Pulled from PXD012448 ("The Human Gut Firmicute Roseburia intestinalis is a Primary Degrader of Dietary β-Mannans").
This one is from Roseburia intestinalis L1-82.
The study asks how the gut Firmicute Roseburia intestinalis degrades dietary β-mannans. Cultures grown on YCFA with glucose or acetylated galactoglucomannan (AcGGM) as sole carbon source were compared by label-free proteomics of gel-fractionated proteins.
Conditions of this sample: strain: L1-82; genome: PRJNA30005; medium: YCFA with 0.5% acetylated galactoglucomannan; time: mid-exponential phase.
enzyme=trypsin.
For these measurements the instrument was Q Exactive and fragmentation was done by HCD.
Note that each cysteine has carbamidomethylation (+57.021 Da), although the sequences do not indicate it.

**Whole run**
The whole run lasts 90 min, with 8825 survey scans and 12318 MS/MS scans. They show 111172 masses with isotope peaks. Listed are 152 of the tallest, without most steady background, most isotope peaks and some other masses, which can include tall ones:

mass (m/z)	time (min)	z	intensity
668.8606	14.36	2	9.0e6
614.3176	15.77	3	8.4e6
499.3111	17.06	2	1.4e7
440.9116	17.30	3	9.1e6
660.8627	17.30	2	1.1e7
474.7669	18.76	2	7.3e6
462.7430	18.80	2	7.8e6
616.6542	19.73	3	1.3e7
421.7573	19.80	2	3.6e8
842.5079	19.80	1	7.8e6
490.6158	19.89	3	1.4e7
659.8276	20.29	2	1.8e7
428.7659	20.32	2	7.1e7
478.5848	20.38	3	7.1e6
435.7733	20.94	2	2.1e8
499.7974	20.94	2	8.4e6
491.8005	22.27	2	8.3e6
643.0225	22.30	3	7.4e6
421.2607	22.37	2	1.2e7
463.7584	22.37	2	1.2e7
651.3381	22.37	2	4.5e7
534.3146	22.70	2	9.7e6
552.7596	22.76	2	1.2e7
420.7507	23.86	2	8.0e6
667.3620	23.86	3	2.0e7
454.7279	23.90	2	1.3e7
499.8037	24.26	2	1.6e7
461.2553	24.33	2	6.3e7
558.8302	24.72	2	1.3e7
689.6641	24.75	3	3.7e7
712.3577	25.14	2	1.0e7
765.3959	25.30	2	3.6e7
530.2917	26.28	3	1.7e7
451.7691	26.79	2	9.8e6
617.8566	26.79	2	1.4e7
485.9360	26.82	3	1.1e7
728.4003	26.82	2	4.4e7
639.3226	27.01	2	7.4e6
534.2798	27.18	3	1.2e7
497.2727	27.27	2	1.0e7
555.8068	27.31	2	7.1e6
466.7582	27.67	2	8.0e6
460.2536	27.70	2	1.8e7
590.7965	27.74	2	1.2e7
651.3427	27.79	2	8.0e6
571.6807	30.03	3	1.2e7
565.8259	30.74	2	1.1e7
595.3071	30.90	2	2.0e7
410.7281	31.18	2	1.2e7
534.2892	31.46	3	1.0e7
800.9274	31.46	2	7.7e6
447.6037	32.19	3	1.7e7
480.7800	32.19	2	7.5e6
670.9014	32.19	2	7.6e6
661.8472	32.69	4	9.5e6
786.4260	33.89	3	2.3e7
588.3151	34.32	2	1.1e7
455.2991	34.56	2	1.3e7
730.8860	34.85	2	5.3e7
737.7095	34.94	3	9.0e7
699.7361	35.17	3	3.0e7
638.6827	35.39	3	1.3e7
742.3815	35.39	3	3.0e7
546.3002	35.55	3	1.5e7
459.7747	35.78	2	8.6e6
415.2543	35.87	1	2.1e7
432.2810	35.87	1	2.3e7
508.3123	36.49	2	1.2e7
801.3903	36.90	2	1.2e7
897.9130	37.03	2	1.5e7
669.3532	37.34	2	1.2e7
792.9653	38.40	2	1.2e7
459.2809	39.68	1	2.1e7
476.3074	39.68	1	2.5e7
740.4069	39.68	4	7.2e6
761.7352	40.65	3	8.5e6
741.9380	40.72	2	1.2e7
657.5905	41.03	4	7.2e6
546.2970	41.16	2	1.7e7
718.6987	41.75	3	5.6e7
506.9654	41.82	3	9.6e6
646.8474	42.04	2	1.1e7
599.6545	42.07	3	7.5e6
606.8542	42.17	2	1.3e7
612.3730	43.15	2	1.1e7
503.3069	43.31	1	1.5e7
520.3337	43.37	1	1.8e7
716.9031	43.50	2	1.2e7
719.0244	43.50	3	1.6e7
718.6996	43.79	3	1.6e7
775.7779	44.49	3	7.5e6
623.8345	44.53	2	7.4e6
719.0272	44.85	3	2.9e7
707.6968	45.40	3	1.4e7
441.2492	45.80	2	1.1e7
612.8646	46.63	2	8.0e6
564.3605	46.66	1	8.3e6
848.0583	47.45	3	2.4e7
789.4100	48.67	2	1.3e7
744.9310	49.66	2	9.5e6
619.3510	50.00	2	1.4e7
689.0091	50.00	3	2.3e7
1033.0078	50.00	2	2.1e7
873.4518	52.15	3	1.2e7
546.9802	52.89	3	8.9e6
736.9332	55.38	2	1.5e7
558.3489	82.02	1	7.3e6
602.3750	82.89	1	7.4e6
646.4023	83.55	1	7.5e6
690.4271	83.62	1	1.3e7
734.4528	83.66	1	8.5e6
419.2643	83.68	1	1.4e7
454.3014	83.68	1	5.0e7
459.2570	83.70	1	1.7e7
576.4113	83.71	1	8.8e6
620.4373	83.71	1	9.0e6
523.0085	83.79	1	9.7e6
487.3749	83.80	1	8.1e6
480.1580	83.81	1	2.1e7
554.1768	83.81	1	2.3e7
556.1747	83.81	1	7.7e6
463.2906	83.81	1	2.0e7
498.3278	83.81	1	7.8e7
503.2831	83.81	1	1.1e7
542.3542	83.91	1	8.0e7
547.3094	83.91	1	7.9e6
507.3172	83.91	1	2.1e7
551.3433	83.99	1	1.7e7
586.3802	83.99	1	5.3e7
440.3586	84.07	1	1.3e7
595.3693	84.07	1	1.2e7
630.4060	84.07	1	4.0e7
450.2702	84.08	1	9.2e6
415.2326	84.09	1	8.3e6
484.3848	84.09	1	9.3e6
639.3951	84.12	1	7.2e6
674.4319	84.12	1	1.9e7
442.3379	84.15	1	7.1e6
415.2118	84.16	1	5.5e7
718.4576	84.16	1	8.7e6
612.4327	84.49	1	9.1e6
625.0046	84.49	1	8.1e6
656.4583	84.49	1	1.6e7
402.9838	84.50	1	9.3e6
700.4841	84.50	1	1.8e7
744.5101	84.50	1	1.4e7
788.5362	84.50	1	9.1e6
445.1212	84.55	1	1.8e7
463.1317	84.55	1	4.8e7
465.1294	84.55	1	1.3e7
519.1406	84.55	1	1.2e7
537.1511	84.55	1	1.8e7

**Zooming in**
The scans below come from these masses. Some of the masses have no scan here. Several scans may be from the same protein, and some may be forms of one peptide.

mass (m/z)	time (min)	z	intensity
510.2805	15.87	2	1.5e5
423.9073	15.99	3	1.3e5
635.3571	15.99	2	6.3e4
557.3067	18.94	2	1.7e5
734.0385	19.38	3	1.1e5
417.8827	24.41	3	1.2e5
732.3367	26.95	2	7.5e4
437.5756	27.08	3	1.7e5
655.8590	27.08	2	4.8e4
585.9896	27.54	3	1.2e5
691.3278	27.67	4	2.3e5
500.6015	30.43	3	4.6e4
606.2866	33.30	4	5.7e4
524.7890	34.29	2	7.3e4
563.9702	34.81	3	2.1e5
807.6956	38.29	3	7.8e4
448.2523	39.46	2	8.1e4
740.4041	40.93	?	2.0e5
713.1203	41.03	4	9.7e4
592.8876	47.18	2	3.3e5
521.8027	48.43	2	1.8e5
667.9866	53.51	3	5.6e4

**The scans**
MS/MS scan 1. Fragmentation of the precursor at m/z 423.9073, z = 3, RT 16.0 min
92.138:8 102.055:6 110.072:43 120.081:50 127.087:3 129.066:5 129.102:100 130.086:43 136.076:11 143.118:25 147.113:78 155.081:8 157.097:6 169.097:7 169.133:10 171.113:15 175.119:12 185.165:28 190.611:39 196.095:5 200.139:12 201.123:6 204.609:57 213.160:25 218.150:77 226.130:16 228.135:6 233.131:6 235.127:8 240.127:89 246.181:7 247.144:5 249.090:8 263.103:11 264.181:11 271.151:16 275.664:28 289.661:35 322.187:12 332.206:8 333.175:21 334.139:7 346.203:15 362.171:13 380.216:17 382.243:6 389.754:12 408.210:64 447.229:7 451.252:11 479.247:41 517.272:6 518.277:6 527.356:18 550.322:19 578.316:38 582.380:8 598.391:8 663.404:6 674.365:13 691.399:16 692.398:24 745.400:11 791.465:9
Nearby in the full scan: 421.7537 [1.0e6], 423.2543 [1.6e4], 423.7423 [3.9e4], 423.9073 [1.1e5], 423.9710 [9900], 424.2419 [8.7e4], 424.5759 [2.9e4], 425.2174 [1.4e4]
Fragment ions: 147.113 [y1 +K], 218.150 [y2 +A], 333.175 [y3 +D], 692.398 [y6 +IVF], 791.465 [y7 +V], 271.151 [b2 +RN], 408.210 [b3 +H], 204.609 [b3 2+], 479.247 [b4 +A], 240.127 [b4 2+], 578.316 [b5 +V], 289.661 [b5 2+], 691.399 [b6 +I], 346.203 [b6 2+], 129.102 [y1-H2O], 130.086 [y1-NH3], 200.139 [y2-H2O], 201.123 [y2-NH3], 196.095 [b3-NH3 2+], 518.277 [b9-NH3 2+], 380.216 [a3], 451.252 [a4], 550.322 [a5], 663.404 [a6], 143.118 [int AV-CO], 171.113 [int AV], 185.165 [int VI-CO], 213.160 [int VI], 247.144 [int VF], 263.103 [int FD], 334.139 [int FDA], 362.171 [int VFD], 110.072 [imm(H)], 120.081 [imm(F)]
Putative IDs:
- RNHAVIVFDAK 0.99

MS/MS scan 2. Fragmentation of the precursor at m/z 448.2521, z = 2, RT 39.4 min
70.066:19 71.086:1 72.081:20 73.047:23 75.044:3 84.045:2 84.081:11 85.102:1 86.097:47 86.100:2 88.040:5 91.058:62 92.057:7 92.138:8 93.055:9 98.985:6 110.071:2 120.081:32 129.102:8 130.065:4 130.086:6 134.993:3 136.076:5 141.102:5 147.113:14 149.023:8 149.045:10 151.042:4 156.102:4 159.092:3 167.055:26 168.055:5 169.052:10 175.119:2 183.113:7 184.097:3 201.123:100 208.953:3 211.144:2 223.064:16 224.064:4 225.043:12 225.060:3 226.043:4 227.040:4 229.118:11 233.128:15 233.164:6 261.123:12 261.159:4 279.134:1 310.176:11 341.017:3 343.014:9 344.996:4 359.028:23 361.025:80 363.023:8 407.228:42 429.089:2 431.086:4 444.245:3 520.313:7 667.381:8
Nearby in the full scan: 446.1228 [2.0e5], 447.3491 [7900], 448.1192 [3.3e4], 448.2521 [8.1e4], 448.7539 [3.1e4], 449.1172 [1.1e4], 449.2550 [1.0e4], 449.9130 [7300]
Fragment ions: 147.113 [y1 +K], 310.176 [y2 +Y], 407.228 [y3 +P], 520.313 [y4 +L], 667.381 [y5 +F], 229.118 [b2 +DL], 129.102 [y1-H2O], 130.086 [y1-NH3], 88.040 [a1], 201.123 [a2], 70.066 [imm(P)], 84.081 [imm(K-NH3)], 86.097 [imm(L/I)], 120.081 [imm(F)], 136.076 [imm(Y)]
Putative IDs:
- DLFLPYK 0.99

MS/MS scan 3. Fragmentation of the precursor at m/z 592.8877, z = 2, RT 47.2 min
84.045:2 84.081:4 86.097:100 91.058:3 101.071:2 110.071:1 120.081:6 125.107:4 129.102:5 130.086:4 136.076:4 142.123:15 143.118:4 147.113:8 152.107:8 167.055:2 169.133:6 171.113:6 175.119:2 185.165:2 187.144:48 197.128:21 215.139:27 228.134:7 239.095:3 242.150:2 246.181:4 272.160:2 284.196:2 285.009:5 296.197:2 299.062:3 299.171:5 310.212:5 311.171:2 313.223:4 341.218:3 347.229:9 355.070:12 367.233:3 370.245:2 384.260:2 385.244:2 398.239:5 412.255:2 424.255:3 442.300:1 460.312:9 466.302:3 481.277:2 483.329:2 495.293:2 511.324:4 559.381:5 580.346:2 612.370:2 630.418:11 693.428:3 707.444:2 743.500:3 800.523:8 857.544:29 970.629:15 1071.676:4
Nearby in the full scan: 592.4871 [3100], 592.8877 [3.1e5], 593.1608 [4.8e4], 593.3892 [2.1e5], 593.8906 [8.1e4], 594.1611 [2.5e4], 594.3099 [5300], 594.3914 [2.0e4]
Fragment ions: 147.113 [y1 +K], 246.181 [y2 +V], 347.229 [y3 +T], 460.312 [y4 +L], 559.381 [y5 +V], 630.418 [y6 +A], 743.500 [y7 +L], 800.523 [y8 +G], 857.544 [y9 +G], 970.629 [y10 +L], 1071.676 [y11 +T], 215.139 [b2 +LT], 385.244 [b4 +LG], 129.102 [y1-H2O], 130.086 [y1-NH3], 442.300 [y4-H2O], 197.128 [b2-H2O], 310.212 [b3-H2O], 367.233 [b4-H2O], 424.255 [b5-H2O], 707.444 [b8-H2O], 187.144 [a2], 143.118 [int LG-CO], 171.113 [int LG], 228.134 [int LGG], 242.150 [int GLA], 272.160 [int TLG], 284.196 [int LAV], 299.171 [int GGLA], 341.218 [int LGGL], 84.081 [imm(K-NH3)], 86.097 [imm(L/I)]
Putative IDs:
- LTLGGLAVLTVK 0.99

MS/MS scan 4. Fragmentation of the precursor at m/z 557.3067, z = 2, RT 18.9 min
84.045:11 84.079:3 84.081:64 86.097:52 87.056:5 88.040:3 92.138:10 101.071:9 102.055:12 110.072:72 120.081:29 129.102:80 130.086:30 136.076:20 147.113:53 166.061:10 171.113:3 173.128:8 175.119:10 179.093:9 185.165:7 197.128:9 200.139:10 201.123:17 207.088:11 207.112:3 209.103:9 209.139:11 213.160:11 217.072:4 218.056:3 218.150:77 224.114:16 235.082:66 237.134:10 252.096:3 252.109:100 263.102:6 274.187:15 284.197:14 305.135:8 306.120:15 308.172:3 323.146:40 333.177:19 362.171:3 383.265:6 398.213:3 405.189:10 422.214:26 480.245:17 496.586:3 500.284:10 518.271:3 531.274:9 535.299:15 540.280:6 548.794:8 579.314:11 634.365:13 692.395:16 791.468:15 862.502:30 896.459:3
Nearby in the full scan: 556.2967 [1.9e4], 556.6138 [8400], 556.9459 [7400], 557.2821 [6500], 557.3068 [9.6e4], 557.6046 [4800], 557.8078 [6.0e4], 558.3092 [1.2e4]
Against scan 1, this peptide measures about 156.10 Da lighter. The peaks in common include scan 1's y1, y2, y3, y6 and y7. Moved by the same mass: scan 1's b3 to 252.109 (b2 here), b4 to 323.146 (b3 here), b5 to 422.214 (b4 here), b6 to 535.299 (b5 here).
Fragment ions: 147.113 [y1 +K], 218.150 [y2 +A], 333.177 [y3 +D], 480.245 [y4 +F], 579.314 [y5 +V], 692.395 [y6 +I], 791.468 [y7 +V], 862.502 [y8 +A], 500.284 [y9 2+ +H], 252.109 [b2 +NH], 323.146 [b3 +A], 422.214 [b4 +V], 535.299 [b5 +I], 634.365 [b6 +V], 896.459 [b8 +FD], 129.102 [y1-H2O], 130.086 [y1-NH3], 200.139 [y2-H2O], 201.123 [y2-NH3], 235.082 [b2-NH3], 305.135 [b3-H2O], 306.120 [b3-NH3], 405.189 [b4-NH3], 518.271 [b5-NH3], 87.056 [a1], 224.114 [a2], 548.794 [parent-NH3 2+], 171.113 [int AV], 185.165 [int VI-CO], 209.103 [int HA], 213.160 [int VI], 263.102 [int FD], 284.197 [int AVI], 308.172 [int HAV], 362.171 [int VFD], 383.265 [int AVIV], 84.081 [imm(K-NH3)], 86.097 [imm(L/I)], 88.040 [imm(D)], 110.072 [imm(H)], 120.081 [imm(F)]
Putative IDs:
- NHAVIVFDAK 0.99

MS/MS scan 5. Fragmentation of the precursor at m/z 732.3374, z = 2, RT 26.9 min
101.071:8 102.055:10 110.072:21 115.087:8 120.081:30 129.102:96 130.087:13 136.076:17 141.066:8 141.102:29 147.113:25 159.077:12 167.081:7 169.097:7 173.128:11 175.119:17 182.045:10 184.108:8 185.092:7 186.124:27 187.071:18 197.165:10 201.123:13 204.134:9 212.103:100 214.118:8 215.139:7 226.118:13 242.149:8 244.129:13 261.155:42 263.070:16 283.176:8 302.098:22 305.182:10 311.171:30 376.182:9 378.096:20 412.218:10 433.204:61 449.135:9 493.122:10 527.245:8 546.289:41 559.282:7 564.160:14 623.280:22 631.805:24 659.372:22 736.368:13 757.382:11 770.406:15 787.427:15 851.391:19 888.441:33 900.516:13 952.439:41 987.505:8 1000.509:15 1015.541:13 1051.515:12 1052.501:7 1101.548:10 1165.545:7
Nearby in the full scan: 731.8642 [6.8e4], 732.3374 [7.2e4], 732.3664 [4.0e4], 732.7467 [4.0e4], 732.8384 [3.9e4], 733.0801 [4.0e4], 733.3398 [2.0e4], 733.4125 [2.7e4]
Fragment ions: 147.113 [y1 +K], 261.155 [y2 +N], 376.182 [y3 +D], 433.204 [y4 +G], 546.289 [y5 +L], 659.372 [y6 +I], 787.427 [y7 +Q], 900.516 [y8 +I], 1015.541 [y9 +D], 187.071 [b2 +AD], 302.098 [b3 +D], 449.135 [b4 +M[Oxidation]], 564.160 [b5 +D], 129.102 [y1-H2O], 130.087 [y1-NH3], 244.129 [y2-NH3], 770.406 [y7-NH3], 159.077 [a2], 378.096 [int DDM[Oxidation]], 493.122 [int DDM[Oxidation]D], 101.071 [imm(Q)]
Putative IDs:
- ADDM[Oxidation]DIQILGDNK 0.99
Another precursor seems to contribute: LSPNVTDITEM[Oxidation]AR, 2+, precursor 731.86. Ions: 175.119 [y1], 201.123 [b2], 412.218 [b4], 623.280 [y5], 736.368 [y6], 851.391 [y7], 952.439 [y8], 1051.515 [y9], 1165.545 [y10]

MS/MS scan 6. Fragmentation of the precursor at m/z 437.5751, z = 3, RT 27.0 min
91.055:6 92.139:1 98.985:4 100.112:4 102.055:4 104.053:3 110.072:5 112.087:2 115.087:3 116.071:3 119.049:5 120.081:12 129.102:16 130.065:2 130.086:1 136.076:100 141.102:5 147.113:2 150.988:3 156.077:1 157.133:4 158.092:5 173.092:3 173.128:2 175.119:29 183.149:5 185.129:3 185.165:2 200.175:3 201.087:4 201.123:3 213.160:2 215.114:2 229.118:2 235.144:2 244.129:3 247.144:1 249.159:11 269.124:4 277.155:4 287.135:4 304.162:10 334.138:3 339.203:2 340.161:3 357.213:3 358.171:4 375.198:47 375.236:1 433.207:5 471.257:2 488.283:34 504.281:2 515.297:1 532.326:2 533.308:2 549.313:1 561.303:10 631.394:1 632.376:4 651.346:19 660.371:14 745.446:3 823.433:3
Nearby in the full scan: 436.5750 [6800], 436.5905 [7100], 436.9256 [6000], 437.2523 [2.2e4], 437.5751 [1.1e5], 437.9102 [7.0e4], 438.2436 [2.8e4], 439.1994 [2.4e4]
Fragment ions: 175.119 [y1 +R], 304.162 [y2 +E], 375.198 [y3 +A], 488.283 [y4 +L], 651.346 [y5 +Y], 357.213 [b3 +KVE], 504.281 [b4 +F], 561.303 [b5 +G], 660.371 [b6 +V], 823.433 [b7 +Y], 158.092 [y1-NH3], 287.135 [y2-NH3], 358.171 [y3-NH3], 471.257 [y4-NH3], 339.203 [b3-H2O], 244.129 [b4-NH3 2+], 200.175 [a2], 533.308 [a5], 632.376 [a6], 157.133 [int LA-CO], 173.092 [int AE-CO], 185.129 [int LA], 201.087 [int AE], 201.123 [int VE-CO], 229.118 [int VE], 249.159 [int YL-CO], 277.155 [int YL], 334.138 [int EFG], 433.207 [int VEFG], 102.055 [imm(E)], 112.087 [imm(R-NH3)], 120.081 [imm(F)], 136.076 [imm(Y)]
Putative IDs:
- KVEFGVYLAER 0.99

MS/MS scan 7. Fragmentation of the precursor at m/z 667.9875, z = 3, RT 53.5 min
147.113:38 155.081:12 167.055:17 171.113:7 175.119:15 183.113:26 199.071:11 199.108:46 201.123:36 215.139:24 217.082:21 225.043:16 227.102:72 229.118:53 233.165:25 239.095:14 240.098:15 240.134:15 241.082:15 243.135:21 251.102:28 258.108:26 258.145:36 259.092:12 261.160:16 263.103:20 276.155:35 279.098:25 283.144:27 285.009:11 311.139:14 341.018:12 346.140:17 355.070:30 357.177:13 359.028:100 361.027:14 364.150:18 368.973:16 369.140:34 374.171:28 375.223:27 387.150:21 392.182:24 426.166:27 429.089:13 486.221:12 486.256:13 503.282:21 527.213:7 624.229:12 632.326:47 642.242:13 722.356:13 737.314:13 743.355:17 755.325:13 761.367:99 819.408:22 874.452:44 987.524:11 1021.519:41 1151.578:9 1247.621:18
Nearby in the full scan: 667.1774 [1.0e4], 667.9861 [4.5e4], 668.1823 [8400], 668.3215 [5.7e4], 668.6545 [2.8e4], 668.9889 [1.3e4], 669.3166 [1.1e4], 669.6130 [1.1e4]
Fragment ions: 147.113 [y1 +K], 276.155 [y2 +E], 375.223 [y3 +V], 503.282 [y4 +Q], 632.326 [y5 +E], 761.367 [y6 +E], 874.452 [y7 +L], 1021.519 [y8 +F], 1247.621 [y10 +PE], 229.118 [b2 +ID], 392.182 [b3 +Y], 755.325 [b6 +FDT], 258.145 [y2-H2O], 486.256 [y4-NH3], 743.355 [y6-H2O], 374.171 [b3-H2O], 737.314 [b6-H2O], 201.123 [a2], 346.140 [int FDT-H2O], 357.177 [int EQV], 364.150 [int FDT], 369.140 [int EEQ-H2O], 387.150 [int EEQ], 426.166 [int DYF], 486.221 [int EEQV], 527.213 [int YFDT]
Putative IDs:
- IDYFDTPEFLEEQVEK 0.99

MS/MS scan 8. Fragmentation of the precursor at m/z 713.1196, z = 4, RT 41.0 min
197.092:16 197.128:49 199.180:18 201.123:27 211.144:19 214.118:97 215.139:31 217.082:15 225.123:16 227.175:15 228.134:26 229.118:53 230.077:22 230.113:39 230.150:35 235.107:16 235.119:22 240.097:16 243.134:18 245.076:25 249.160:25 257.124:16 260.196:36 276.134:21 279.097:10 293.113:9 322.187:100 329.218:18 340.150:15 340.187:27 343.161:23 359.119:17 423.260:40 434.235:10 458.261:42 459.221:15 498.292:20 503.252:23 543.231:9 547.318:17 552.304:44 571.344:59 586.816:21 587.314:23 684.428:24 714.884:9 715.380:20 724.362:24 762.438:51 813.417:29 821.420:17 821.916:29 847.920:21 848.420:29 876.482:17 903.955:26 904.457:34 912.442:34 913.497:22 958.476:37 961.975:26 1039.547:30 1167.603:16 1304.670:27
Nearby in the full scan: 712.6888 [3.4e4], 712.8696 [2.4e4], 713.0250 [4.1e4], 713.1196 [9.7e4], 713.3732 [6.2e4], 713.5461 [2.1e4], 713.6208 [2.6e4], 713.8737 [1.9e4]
Fragment ions: 260.196 [y2 +IK], 423.260 [y3 +Y], 552.304 [y4 +E], 762.438 [y6 +PI], 876.482 [y7 +N], 1039.547 [y8 +Y], 1167.603 [y9 +Q], 1304.670 [y10 +H], 903.955 [y14 2+], 230.150 [b2 +TK], 329.218 [b3 +V], 458.261 [b4 +E], 571.344 [b5 +I], 684.428 [b6 +L], 913.497 [b8 +ND], 821.420 [y13-H2O 2+], 821.916 [y13-NH3 2+], 340.187 [int PIE], 343.161 [int LND], 359.119 [int NDE], 503.252 [int PIEY], 543.231 [int HQYN], 904.457 [y14 2+ isotope]
Putative IDs:
- TKVEILNDEFQQVHQYNPIEYIK isolated at M+1 0.85
- TKVEILNDEFQ[Deamidated]QVHQYNPIEYIK 0.05
- TKVEILNDEFQQ[Deamidated]VHQYNPIEYIK 0.05
Deamidation and a 13C precursor both add about 1 Da.

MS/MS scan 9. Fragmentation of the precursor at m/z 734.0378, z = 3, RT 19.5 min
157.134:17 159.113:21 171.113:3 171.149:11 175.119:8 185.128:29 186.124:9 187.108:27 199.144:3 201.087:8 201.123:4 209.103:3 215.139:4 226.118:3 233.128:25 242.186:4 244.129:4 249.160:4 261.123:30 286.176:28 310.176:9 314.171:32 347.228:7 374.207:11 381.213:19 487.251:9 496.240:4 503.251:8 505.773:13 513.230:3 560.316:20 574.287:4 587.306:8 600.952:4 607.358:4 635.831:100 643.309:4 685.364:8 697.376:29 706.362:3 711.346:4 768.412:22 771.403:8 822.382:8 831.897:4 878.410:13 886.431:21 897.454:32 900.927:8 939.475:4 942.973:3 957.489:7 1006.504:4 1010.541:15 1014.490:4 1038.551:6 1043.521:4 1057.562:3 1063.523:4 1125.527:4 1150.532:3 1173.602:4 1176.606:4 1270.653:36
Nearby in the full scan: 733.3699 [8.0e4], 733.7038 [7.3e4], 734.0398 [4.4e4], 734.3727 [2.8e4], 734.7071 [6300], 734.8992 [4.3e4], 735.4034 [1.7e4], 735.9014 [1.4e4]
Fragment ions: 310.176 [y2 +YK], 381.213 [y3 +A], 496.240 [y4 +D], 643.309 [y5 +F], 771.403 [y6 +K], 886.431 [y7 +D], 1014.490 [y8 +Q], 822.382 [y14 2+], 942.973 [y16 2+ +LK], 185.128 [b2 +IA], 314.171 [b3 +E], 957.489 [b9], 1125.527 [y9-NH3], 939.475 [b9-H2O], 1038.551 [b10-H2O], 157.134 [a2], 286.176 [a3]
Putative IDs:
- IAELKDEGTVQQDKFDAYK isolated at M+2 0.99

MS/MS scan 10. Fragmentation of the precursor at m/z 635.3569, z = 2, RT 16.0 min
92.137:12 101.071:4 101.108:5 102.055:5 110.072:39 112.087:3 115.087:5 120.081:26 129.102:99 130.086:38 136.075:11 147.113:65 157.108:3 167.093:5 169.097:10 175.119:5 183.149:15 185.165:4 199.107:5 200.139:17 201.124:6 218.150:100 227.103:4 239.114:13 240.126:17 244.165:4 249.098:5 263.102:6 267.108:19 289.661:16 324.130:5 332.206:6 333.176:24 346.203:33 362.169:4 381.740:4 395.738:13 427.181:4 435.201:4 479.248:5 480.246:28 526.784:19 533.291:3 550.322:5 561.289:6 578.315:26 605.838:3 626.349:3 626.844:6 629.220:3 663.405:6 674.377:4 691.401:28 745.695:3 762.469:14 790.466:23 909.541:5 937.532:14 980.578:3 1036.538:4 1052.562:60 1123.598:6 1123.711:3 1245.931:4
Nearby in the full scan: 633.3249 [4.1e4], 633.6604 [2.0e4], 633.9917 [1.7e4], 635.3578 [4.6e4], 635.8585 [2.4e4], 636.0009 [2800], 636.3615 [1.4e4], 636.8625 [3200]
Same neutral mass as scan 1, in a different charge state and at about the same time. Shared peaks include that scan's b4, b5, b5 2+, b6, b6 2+, y1, y2 and y3.
Fragment ions: 147.113 [y1 +K], 218.150 [y2 +A], 333.176 [y3 +D], 480.246 [y4 +F], 479.248 [b4], 578.315 [b5 +V], 289.661 [b5 2+], 691.401 [b6 +I], 346.203 [b6 2+], 790.466 [b7 +V], 395.738 [b7 2+], 937.532 [b8 +F], 1052.562 [b9 +D], 526.784 [b9 2+], 1123.598 [b10 +A], 129.102 [y1-H2O], 130.086 [y1-NH3], 200.139 [y2-H2O], 201.124 [y2-NH3], 561.289 [b5-NH3], 674.377 [b6-NH3], 550.322 [a5], 663.405 [a6], 762.469 [a7], 909.541 [a8], 626.349 [parent-H2O 2+], 626.844 [parent-NH3 2+], 263.102 [int FD], 362.169 [int VFD], 101.108 [imm(K)], 110.072 [imm(H)], 112.087 [imm(R-NH3)], 120.081 [imm(F)]
Putative IDs:
- RNHAVIVFDAK 0.99

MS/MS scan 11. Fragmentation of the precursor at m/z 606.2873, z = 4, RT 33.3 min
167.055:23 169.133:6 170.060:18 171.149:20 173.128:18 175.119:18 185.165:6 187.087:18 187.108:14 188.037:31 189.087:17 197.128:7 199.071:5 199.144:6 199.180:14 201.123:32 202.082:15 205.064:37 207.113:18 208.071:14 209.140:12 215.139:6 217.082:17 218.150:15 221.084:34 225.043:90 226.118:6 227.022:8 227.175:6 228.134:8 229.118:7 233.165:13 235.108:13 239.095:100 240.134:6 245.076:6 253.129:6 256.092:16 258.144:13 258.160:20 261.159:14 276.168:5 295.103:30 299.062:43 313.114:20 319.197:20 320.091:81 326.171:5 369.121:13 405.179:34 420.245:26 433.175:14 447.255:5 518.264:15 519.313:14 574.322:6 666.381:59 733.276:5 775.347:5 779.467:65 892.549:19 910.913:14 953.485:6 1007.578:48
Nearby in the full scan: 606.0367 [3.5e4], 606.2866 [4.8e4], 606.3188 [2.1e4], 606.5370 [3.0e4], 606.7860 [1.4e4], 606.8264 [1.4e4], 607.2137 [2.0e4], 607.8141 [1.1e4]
Fragment ions: nothing assigned
Putative IDs: not identified

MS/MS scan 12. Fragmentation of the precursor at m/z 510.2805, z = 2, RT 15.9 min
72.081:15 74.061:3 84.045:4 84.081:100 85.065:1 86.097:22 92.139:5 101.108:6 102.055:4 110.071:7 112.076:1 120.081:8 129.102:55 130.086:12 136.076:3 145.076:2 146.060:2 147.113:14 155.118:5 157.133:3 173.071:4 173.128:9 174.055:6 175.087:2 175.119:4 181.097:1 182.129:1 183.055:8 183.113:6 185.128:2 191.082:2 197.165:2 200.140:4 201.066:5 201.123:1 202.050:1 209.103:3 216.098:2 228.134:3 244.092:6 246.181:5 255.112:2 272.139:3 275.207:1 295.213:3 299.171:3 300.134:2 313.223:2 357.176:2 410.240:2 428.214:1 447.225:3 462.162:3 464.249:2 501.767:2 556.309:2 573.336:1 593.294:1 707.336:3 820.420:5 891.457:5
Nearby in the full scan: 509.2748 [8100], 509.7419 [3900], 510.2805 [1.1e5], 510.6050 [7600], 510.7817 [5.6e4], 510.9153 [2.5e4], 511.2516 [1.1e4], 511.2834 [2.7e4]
Fragment ions: nothing assigned
Putative IDs: unknown

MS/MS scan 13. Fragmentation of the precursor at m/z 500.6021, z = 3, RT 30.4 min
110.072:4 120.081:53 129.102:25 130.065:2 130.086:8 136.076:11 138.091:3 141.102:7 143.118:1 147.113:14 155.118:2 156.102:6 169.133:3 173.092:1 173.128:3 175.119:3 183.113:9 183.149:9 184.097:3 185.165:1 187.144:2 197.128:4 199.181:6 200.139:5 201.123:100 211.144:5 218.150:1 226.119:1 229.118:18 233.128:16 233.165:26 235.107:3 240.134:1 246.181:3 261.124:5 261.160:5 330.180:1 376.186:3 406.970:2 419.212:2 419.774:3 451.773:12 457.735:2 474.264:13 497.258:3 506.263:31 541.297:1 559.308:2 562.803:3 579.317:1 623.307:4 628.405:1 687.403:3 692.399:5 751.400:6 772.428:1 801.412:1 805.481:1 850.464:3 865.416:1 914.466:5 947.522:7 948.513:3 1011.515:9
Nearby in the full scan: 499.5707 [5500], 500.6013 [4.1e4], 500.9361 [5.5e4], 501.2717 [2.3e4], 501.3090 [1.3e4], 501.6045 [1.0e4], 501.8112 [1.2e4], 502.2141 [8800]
Compared with scan 2, this peptide measures about 604.29 Da heavier. Shared peaks include scan 2's b2 and y1. Shifted by that mass: that scan's y2 to 914.466 (y7 here), y3 to 1011.515 (y8 here).
Fragment ions: 147.113 [y1 +K], 246.181 [y2 +V], 623.307 [y5 +EM[Oxidation]T], 751.400 [y6 +K], 914.466 [y7 +Y], 457.735 [y7 2+], 1011.515 [y8 +P], 506.263 [y8 2+], 562.803 [y9 2+ +L], 229.118 [b2 +DL], 376.186 [b3 +F], 129.102 [y1-H2O], 130.086 [y1-NH3], 559.308 [y5-CH4SO], 687.403 [y6-CH4SO], 850.464 [y7-CH4SO], 947.522 [y8-CH4SO], 474.264 [y8-CH4SO 2+], 497.258 [y8-H2O 2+], 201.123 [a2], 183.149 [int LP-CO], 211.144 [int LP], 233.128 [int PY-CO], 233.165 [int LF-CO], 261.124 [int PY], 261.160 [int LF], 120.081 [imm(F)], 136.076 [imm(Y)]
Putative IDs:
- DLFLPYKEM[Oxidation]TVK 0.99

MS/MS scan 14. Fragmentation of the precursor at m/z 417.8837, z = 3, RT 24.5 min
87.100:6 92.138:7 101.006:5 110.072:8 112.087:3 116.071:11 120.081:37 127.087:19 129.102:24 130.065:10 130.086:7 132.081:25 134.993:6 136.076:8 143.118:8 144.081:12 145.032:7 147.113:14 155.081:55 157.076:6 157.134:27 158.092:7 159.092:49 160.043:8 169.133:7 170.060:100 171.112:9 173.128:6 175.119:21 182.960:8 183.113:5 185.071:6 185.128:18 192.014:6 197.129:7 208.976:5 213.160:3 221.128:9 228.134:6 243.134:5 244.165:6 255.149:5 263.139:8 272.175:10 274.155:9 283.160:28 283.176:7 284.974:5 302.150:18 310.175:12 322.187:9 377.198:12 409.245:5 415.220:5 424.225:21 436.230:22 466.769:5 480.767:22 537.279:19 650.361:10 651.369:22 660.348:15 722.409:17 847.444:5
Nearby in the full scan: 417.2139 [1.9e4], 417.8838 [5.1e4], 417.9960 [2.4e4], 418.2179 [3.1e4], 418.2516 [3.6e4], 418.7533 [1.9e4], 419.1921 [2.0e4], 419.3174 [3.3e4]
Fragment ions: 147.113 [y1 +K], 847.444 [b8], 129.102 [y1-H2O], 130.086 [y1-NH3], 197.129 [b2-H2O], 136.076 [imm(Y)]
Putative IDs:
- TLADILYGEEK 0.25

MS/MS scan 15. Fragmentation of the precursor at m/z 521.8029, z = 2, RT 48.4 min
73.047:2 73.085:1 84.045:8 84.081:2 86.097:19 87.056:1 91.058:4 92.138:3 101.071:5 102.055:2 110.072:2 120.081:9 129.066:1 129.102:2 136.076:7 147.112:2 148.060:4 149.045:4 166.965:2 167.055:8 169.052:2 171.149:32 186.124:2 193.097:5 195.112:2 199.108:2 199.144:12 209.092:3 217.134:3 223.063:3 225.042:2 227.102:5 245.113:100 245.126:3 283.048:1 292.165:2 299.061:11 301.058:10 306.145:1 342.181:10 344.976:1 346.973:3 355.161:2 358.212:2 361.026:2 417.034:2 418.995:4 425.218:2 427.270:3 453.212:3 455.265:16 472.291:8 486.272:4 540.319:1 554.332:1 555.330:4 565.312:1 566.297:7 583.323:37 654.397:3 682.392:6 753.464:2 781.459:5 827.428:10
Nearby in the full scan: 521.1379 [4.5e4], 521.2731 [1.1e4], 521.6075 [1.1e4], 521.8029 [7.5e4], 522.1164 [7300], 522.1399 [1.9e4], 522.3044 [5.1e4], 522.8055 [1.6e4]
Fragment ions: nothing assigned
Putative IDs: not identified

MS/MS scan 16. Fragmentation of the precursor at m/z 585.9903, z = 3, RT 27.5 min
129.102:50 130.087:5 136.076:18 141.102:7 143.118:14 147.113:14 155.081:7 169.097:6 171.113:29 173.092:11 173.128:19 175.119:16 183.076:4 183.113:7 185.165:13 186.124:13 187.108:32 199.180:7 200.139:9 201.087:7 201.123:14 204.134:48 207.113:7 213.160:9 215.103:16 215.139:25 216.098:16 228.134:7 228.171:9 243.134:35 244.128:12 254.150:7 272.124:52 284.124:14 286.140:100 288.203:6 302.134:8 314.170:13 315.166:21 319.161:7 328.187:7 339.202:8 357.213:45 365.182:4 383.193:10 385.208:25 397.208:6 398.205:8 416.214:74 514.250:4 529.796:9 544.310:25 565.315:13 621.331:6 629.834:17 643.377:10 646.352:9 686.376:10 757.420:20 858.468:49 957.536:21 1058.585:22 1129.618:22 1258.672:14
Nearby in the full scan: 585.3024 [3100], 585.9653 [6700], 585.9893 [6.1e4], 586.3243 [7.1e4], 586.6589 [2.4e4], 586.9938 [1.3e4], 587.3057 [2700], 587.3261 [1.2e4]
Fragment ions: 147.113 [y1 +K], 204.134 [y2 +G], 319.161 [y3 +D], 416.214 [y4 +P], 544.310 [y5 +K], 643.377 [y6 +V], 757.420 [y7 +N], 858.468 [y8 +T], 957.536 [y9 +V], 1058.585 [y10 +T], 529.796 [y10 2+], 1129.618 [y11 +A], 565.315 [y11 2+], 1258.672 [y12 +E], 629.834 [y12 2+], 686.376 [y13 2+ +I], 171.113 [b2 +IG], 286.140 [b3 +D], 385.208 [b4 +V], 129.102 [y1-H2O], 130.087 [y1-NH3], 186.124 [y2-H2O], 187.108 [y2-NH3], 302.134 [y3-NH3], 398.205 [y4-H2O], 143.118 [a2], 357.213 [a4], 155.081 [int AT-H2O], 173.092 [int AT], 173.128 [int TV-CO], 183.076 [int EA-H2O], 183.113 [int TV-H2O], 185.165 [int VI-CO], 201.087 [int EA], 201.123 [int TV], 213.160 [int VI], 215.103 [int DV], 215.139 [int IE-CO], 216.098 [int TN], 228.171 [int VK], 243.134 [int IE], 272.124 [int GDV], 314.170 [int IEA], 315.166 [int VTN], 328.187 [int DVI]
Putative IDs:
- IGDVIEATVTNVKPDGK 0.99

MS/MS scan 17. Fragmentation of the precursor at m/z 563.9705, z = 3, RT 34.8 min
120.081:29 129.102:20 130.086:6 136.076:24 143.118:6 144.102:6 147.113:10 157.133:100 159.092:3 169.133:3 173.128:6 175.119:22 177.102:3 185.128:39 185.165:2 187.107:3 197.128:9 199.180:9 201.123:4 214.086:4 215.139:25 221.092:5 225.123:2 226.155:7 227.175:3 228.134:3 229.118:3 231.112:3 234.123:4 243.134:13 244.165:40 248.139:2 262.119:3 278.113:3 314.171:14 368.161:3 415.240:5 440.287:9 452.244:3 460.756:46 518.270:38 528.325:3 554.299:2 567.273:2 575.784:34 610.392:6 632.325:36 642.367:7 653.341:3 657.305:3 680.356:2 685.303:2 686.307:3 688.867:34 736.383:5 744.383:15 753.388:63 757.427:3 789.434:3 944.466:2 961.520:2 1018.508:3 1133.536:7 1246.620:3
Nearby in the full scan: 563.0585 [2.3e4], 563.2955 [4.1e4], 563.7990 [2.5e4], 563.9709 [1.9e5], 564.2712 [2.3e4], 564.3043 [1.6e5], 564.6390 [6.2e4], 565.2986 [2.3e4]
Fragment ions: 175.119 [y1 +R], 460.756 [y7 2+], 518.270 [y8 2+ +D], 575.784 [y9 2+ +D], 632.325 [y10 2+ +I], 688.867 [y11 2+ +I], 753.388 [y12 2+ +E], 185.128 [b2 +AI], 314.171 [b3 +E], 415.240 [y3-NH3], 528.325 [y4-NH3], 642.367 [y5-NH3], 789.434 [y6-NH3], 452.244 [y7-NH3 2+], 1018.508 [y8-NH3], 1133.536 [y9-NH3], 567.273 [y9-NH3 2+], 1246.620 [y10-NH3], 680.356 [y11-NH3 2+], 744.383 [y12-H2O 2+], 157.133 [a2], 197.128 [int LT-H2O], 199.180 [int II-CO], 201.123 [int ID-CO], 215.139 [int LT], 225.123 [int IE-H2O], 227.175 [int II], 228.134 [int NL], 229.118 [int ID], 234.123 [int NF-CO], 243.134 [int IE], 262.119 [int NF], 120.081 [imm(F)]
Putative IDs:
- AIEIIDDNFNLTRR 0.99
Another precursor seems to contribute: YGFM[Oxidation]GIPVPK, 2+, precursor 562.80. Ions: 147.113 [y1], 221.092 [b2], 244.165 [y2], 368.161 [b3], 440.287 [y4], 610.392 [y6], 685.303 [b6], 757.427 [y7], 961.520 [y9]

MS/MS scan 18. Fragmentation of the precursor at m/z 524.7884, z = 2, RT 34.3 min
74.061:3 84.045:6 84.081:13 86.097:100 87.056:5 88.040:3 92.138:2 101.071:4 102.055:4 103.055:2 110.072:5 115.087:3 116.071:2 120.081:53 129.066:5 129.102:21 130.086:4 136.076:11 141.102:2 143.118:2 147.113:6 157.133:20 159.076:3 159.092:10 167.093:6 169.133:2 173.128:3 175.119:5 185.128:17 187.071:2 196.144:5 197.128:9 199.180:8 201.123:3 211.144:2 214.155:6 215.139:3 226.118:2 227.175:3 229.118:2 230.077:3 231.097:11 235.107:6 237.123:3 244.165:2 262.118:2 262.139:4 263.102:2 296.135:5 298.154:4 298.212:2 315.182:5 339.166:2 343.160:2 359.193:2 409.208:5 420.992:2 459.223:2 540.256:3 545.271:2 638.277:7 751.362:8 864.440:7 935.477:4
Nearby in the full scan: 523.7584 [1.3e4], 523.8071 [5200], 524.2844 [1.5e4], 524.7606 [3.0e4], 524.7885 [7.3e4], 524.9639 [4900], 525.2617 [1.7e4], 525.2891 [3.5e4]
Fragment ions: 147.113 [y1 +K], 262.139 [y2 +D], 409.208 [y3 +F], 638.277 [y5 +ND], 751.362 [y6 +I], 864.440 [y7 +L], 935.477 [y8 +A], 185.128 [b2 +LA], 298.212 [b3 +L], 129.102 [y1-H2O], 130.086 [y1-NH3], 157.133 [a2], 199.180 [int LI-CO], 227.175 [int LI], 230.077 [int ND], 235.107 [int DF-CO], 263.102 [int DF], 343.160 [int IND], 84.081 [imm(K-NH3)], 86.097 [imm(L/I)], 87.056 [imm(N)], 88.040 [imm(D)], 120.081 [imm(F)]
Putative IDs:
- LALINDFDK 0.99

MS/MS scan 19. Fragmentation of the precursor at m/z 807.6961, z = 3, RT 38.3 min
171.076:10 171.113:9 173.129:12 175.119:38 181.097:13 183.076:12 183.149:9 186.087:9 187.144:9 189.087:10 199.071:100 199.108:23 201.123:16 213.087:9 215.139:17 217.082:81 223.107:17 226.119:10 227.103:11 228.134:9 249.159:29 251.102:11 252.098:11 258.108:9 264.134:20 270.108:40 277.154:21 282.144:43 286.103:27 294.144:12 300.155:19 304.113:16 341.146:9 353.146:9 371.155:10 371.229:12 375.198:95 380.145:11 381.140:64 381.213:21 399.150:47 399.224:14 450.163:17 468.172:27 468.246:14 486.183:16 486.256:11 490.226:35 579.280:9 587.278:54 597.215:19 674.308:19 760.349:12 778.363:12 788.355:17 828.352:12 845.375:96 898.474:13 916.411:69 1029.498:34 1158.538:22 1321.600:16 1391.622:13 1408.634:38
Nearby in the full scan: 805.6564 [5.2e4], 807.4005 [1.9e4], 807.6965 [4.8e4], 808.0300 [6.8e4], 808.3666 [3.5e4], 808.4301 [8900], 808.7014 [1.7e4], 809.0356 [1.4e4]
Fragment ions: nothing assigned
Putative IDs: no confident match

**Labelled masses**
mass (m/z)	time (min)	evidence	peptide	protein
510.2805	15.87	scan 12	unknown	-
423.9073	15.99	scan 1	RNHAVIVFDAK	FHA domain-containing protein (C7GEE4)
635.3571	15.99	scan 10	RNHAVIVFDAK	FHA domain-containing protein (C7GEE4)
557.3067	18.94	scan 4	NHAVIVFDAK	FHA domain-containing protein (C7GEE4)
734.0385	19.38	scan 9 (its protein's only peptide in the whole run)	IAELKDEGTVQQDKFDAYK isolated at M+2	cysS (rests on one peptide)
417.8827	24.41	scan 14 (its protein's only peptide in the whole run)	TLADILYGEEK (only a guess)	Probable DNA 3'-5' helicase RecG (A0A6L6XK73), if the peptide is right (rests on one peptide)
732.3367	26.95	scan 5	ADDM[Oxidation]DIQILGDNK	FHA domain-containing protein (C7GEE4)
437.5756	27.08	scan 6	KVEFGVYLAER	cvfB
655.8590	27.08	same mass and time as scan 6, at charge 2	KVEFGVYLAER	cvfB
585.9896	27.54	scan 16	IGDVIEATVTNVKPDGK	cvfB
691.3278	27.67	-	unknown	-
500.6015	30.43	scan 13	DLFLPYKEM[Oxidation]TVK	cvfB
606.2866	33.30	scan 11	unknown	-
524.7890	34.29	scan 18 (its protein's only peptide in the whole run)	LALINDFDK	cysS (rests on one peptide)
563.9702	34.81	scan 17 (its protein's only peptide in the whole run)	AIEIIDDNFNLTRR	lexA (rests on one peptide)
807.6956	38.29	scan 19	unknown	-
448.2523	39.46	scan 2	DLFLPYK	cvfB
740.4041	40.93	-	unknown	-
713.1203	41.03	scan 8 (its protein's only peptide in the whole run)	TKVEILNDEFQQVHQYNPIEYIK isolated at M+1	GTP pyrophosphokinase YwaC (C7G6B3) (rests on one peptide)
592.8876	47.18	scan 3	LTLGGLAVLTVK	cvfB
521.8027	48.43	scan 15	unknown	-
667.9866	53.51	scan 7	IDYFDTPEFLEEQVEK	trpS

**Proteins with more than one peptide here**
- Scans 1, 4, 5 and 10: 3 peptides of FHA domain-containing protein (RIL182_02782, C7GEE4). These scans cover residues 85-97 and 101-111 of its 168 residues.
- Scans 2, 3, 6, 13 and 16: 5 peptides of Conserved virulence factor B (cvfB, C7G5B4). These scans cover residues 14-24, 69-80, 96-107 and 185-201 of its 278 residues.
- Scans 9 and 18: 2 peptides of Cysteine--tRNA ligase (cysS, C7GEZ4). These scans cover residues 341-359 and 393-401 of its 471 residues.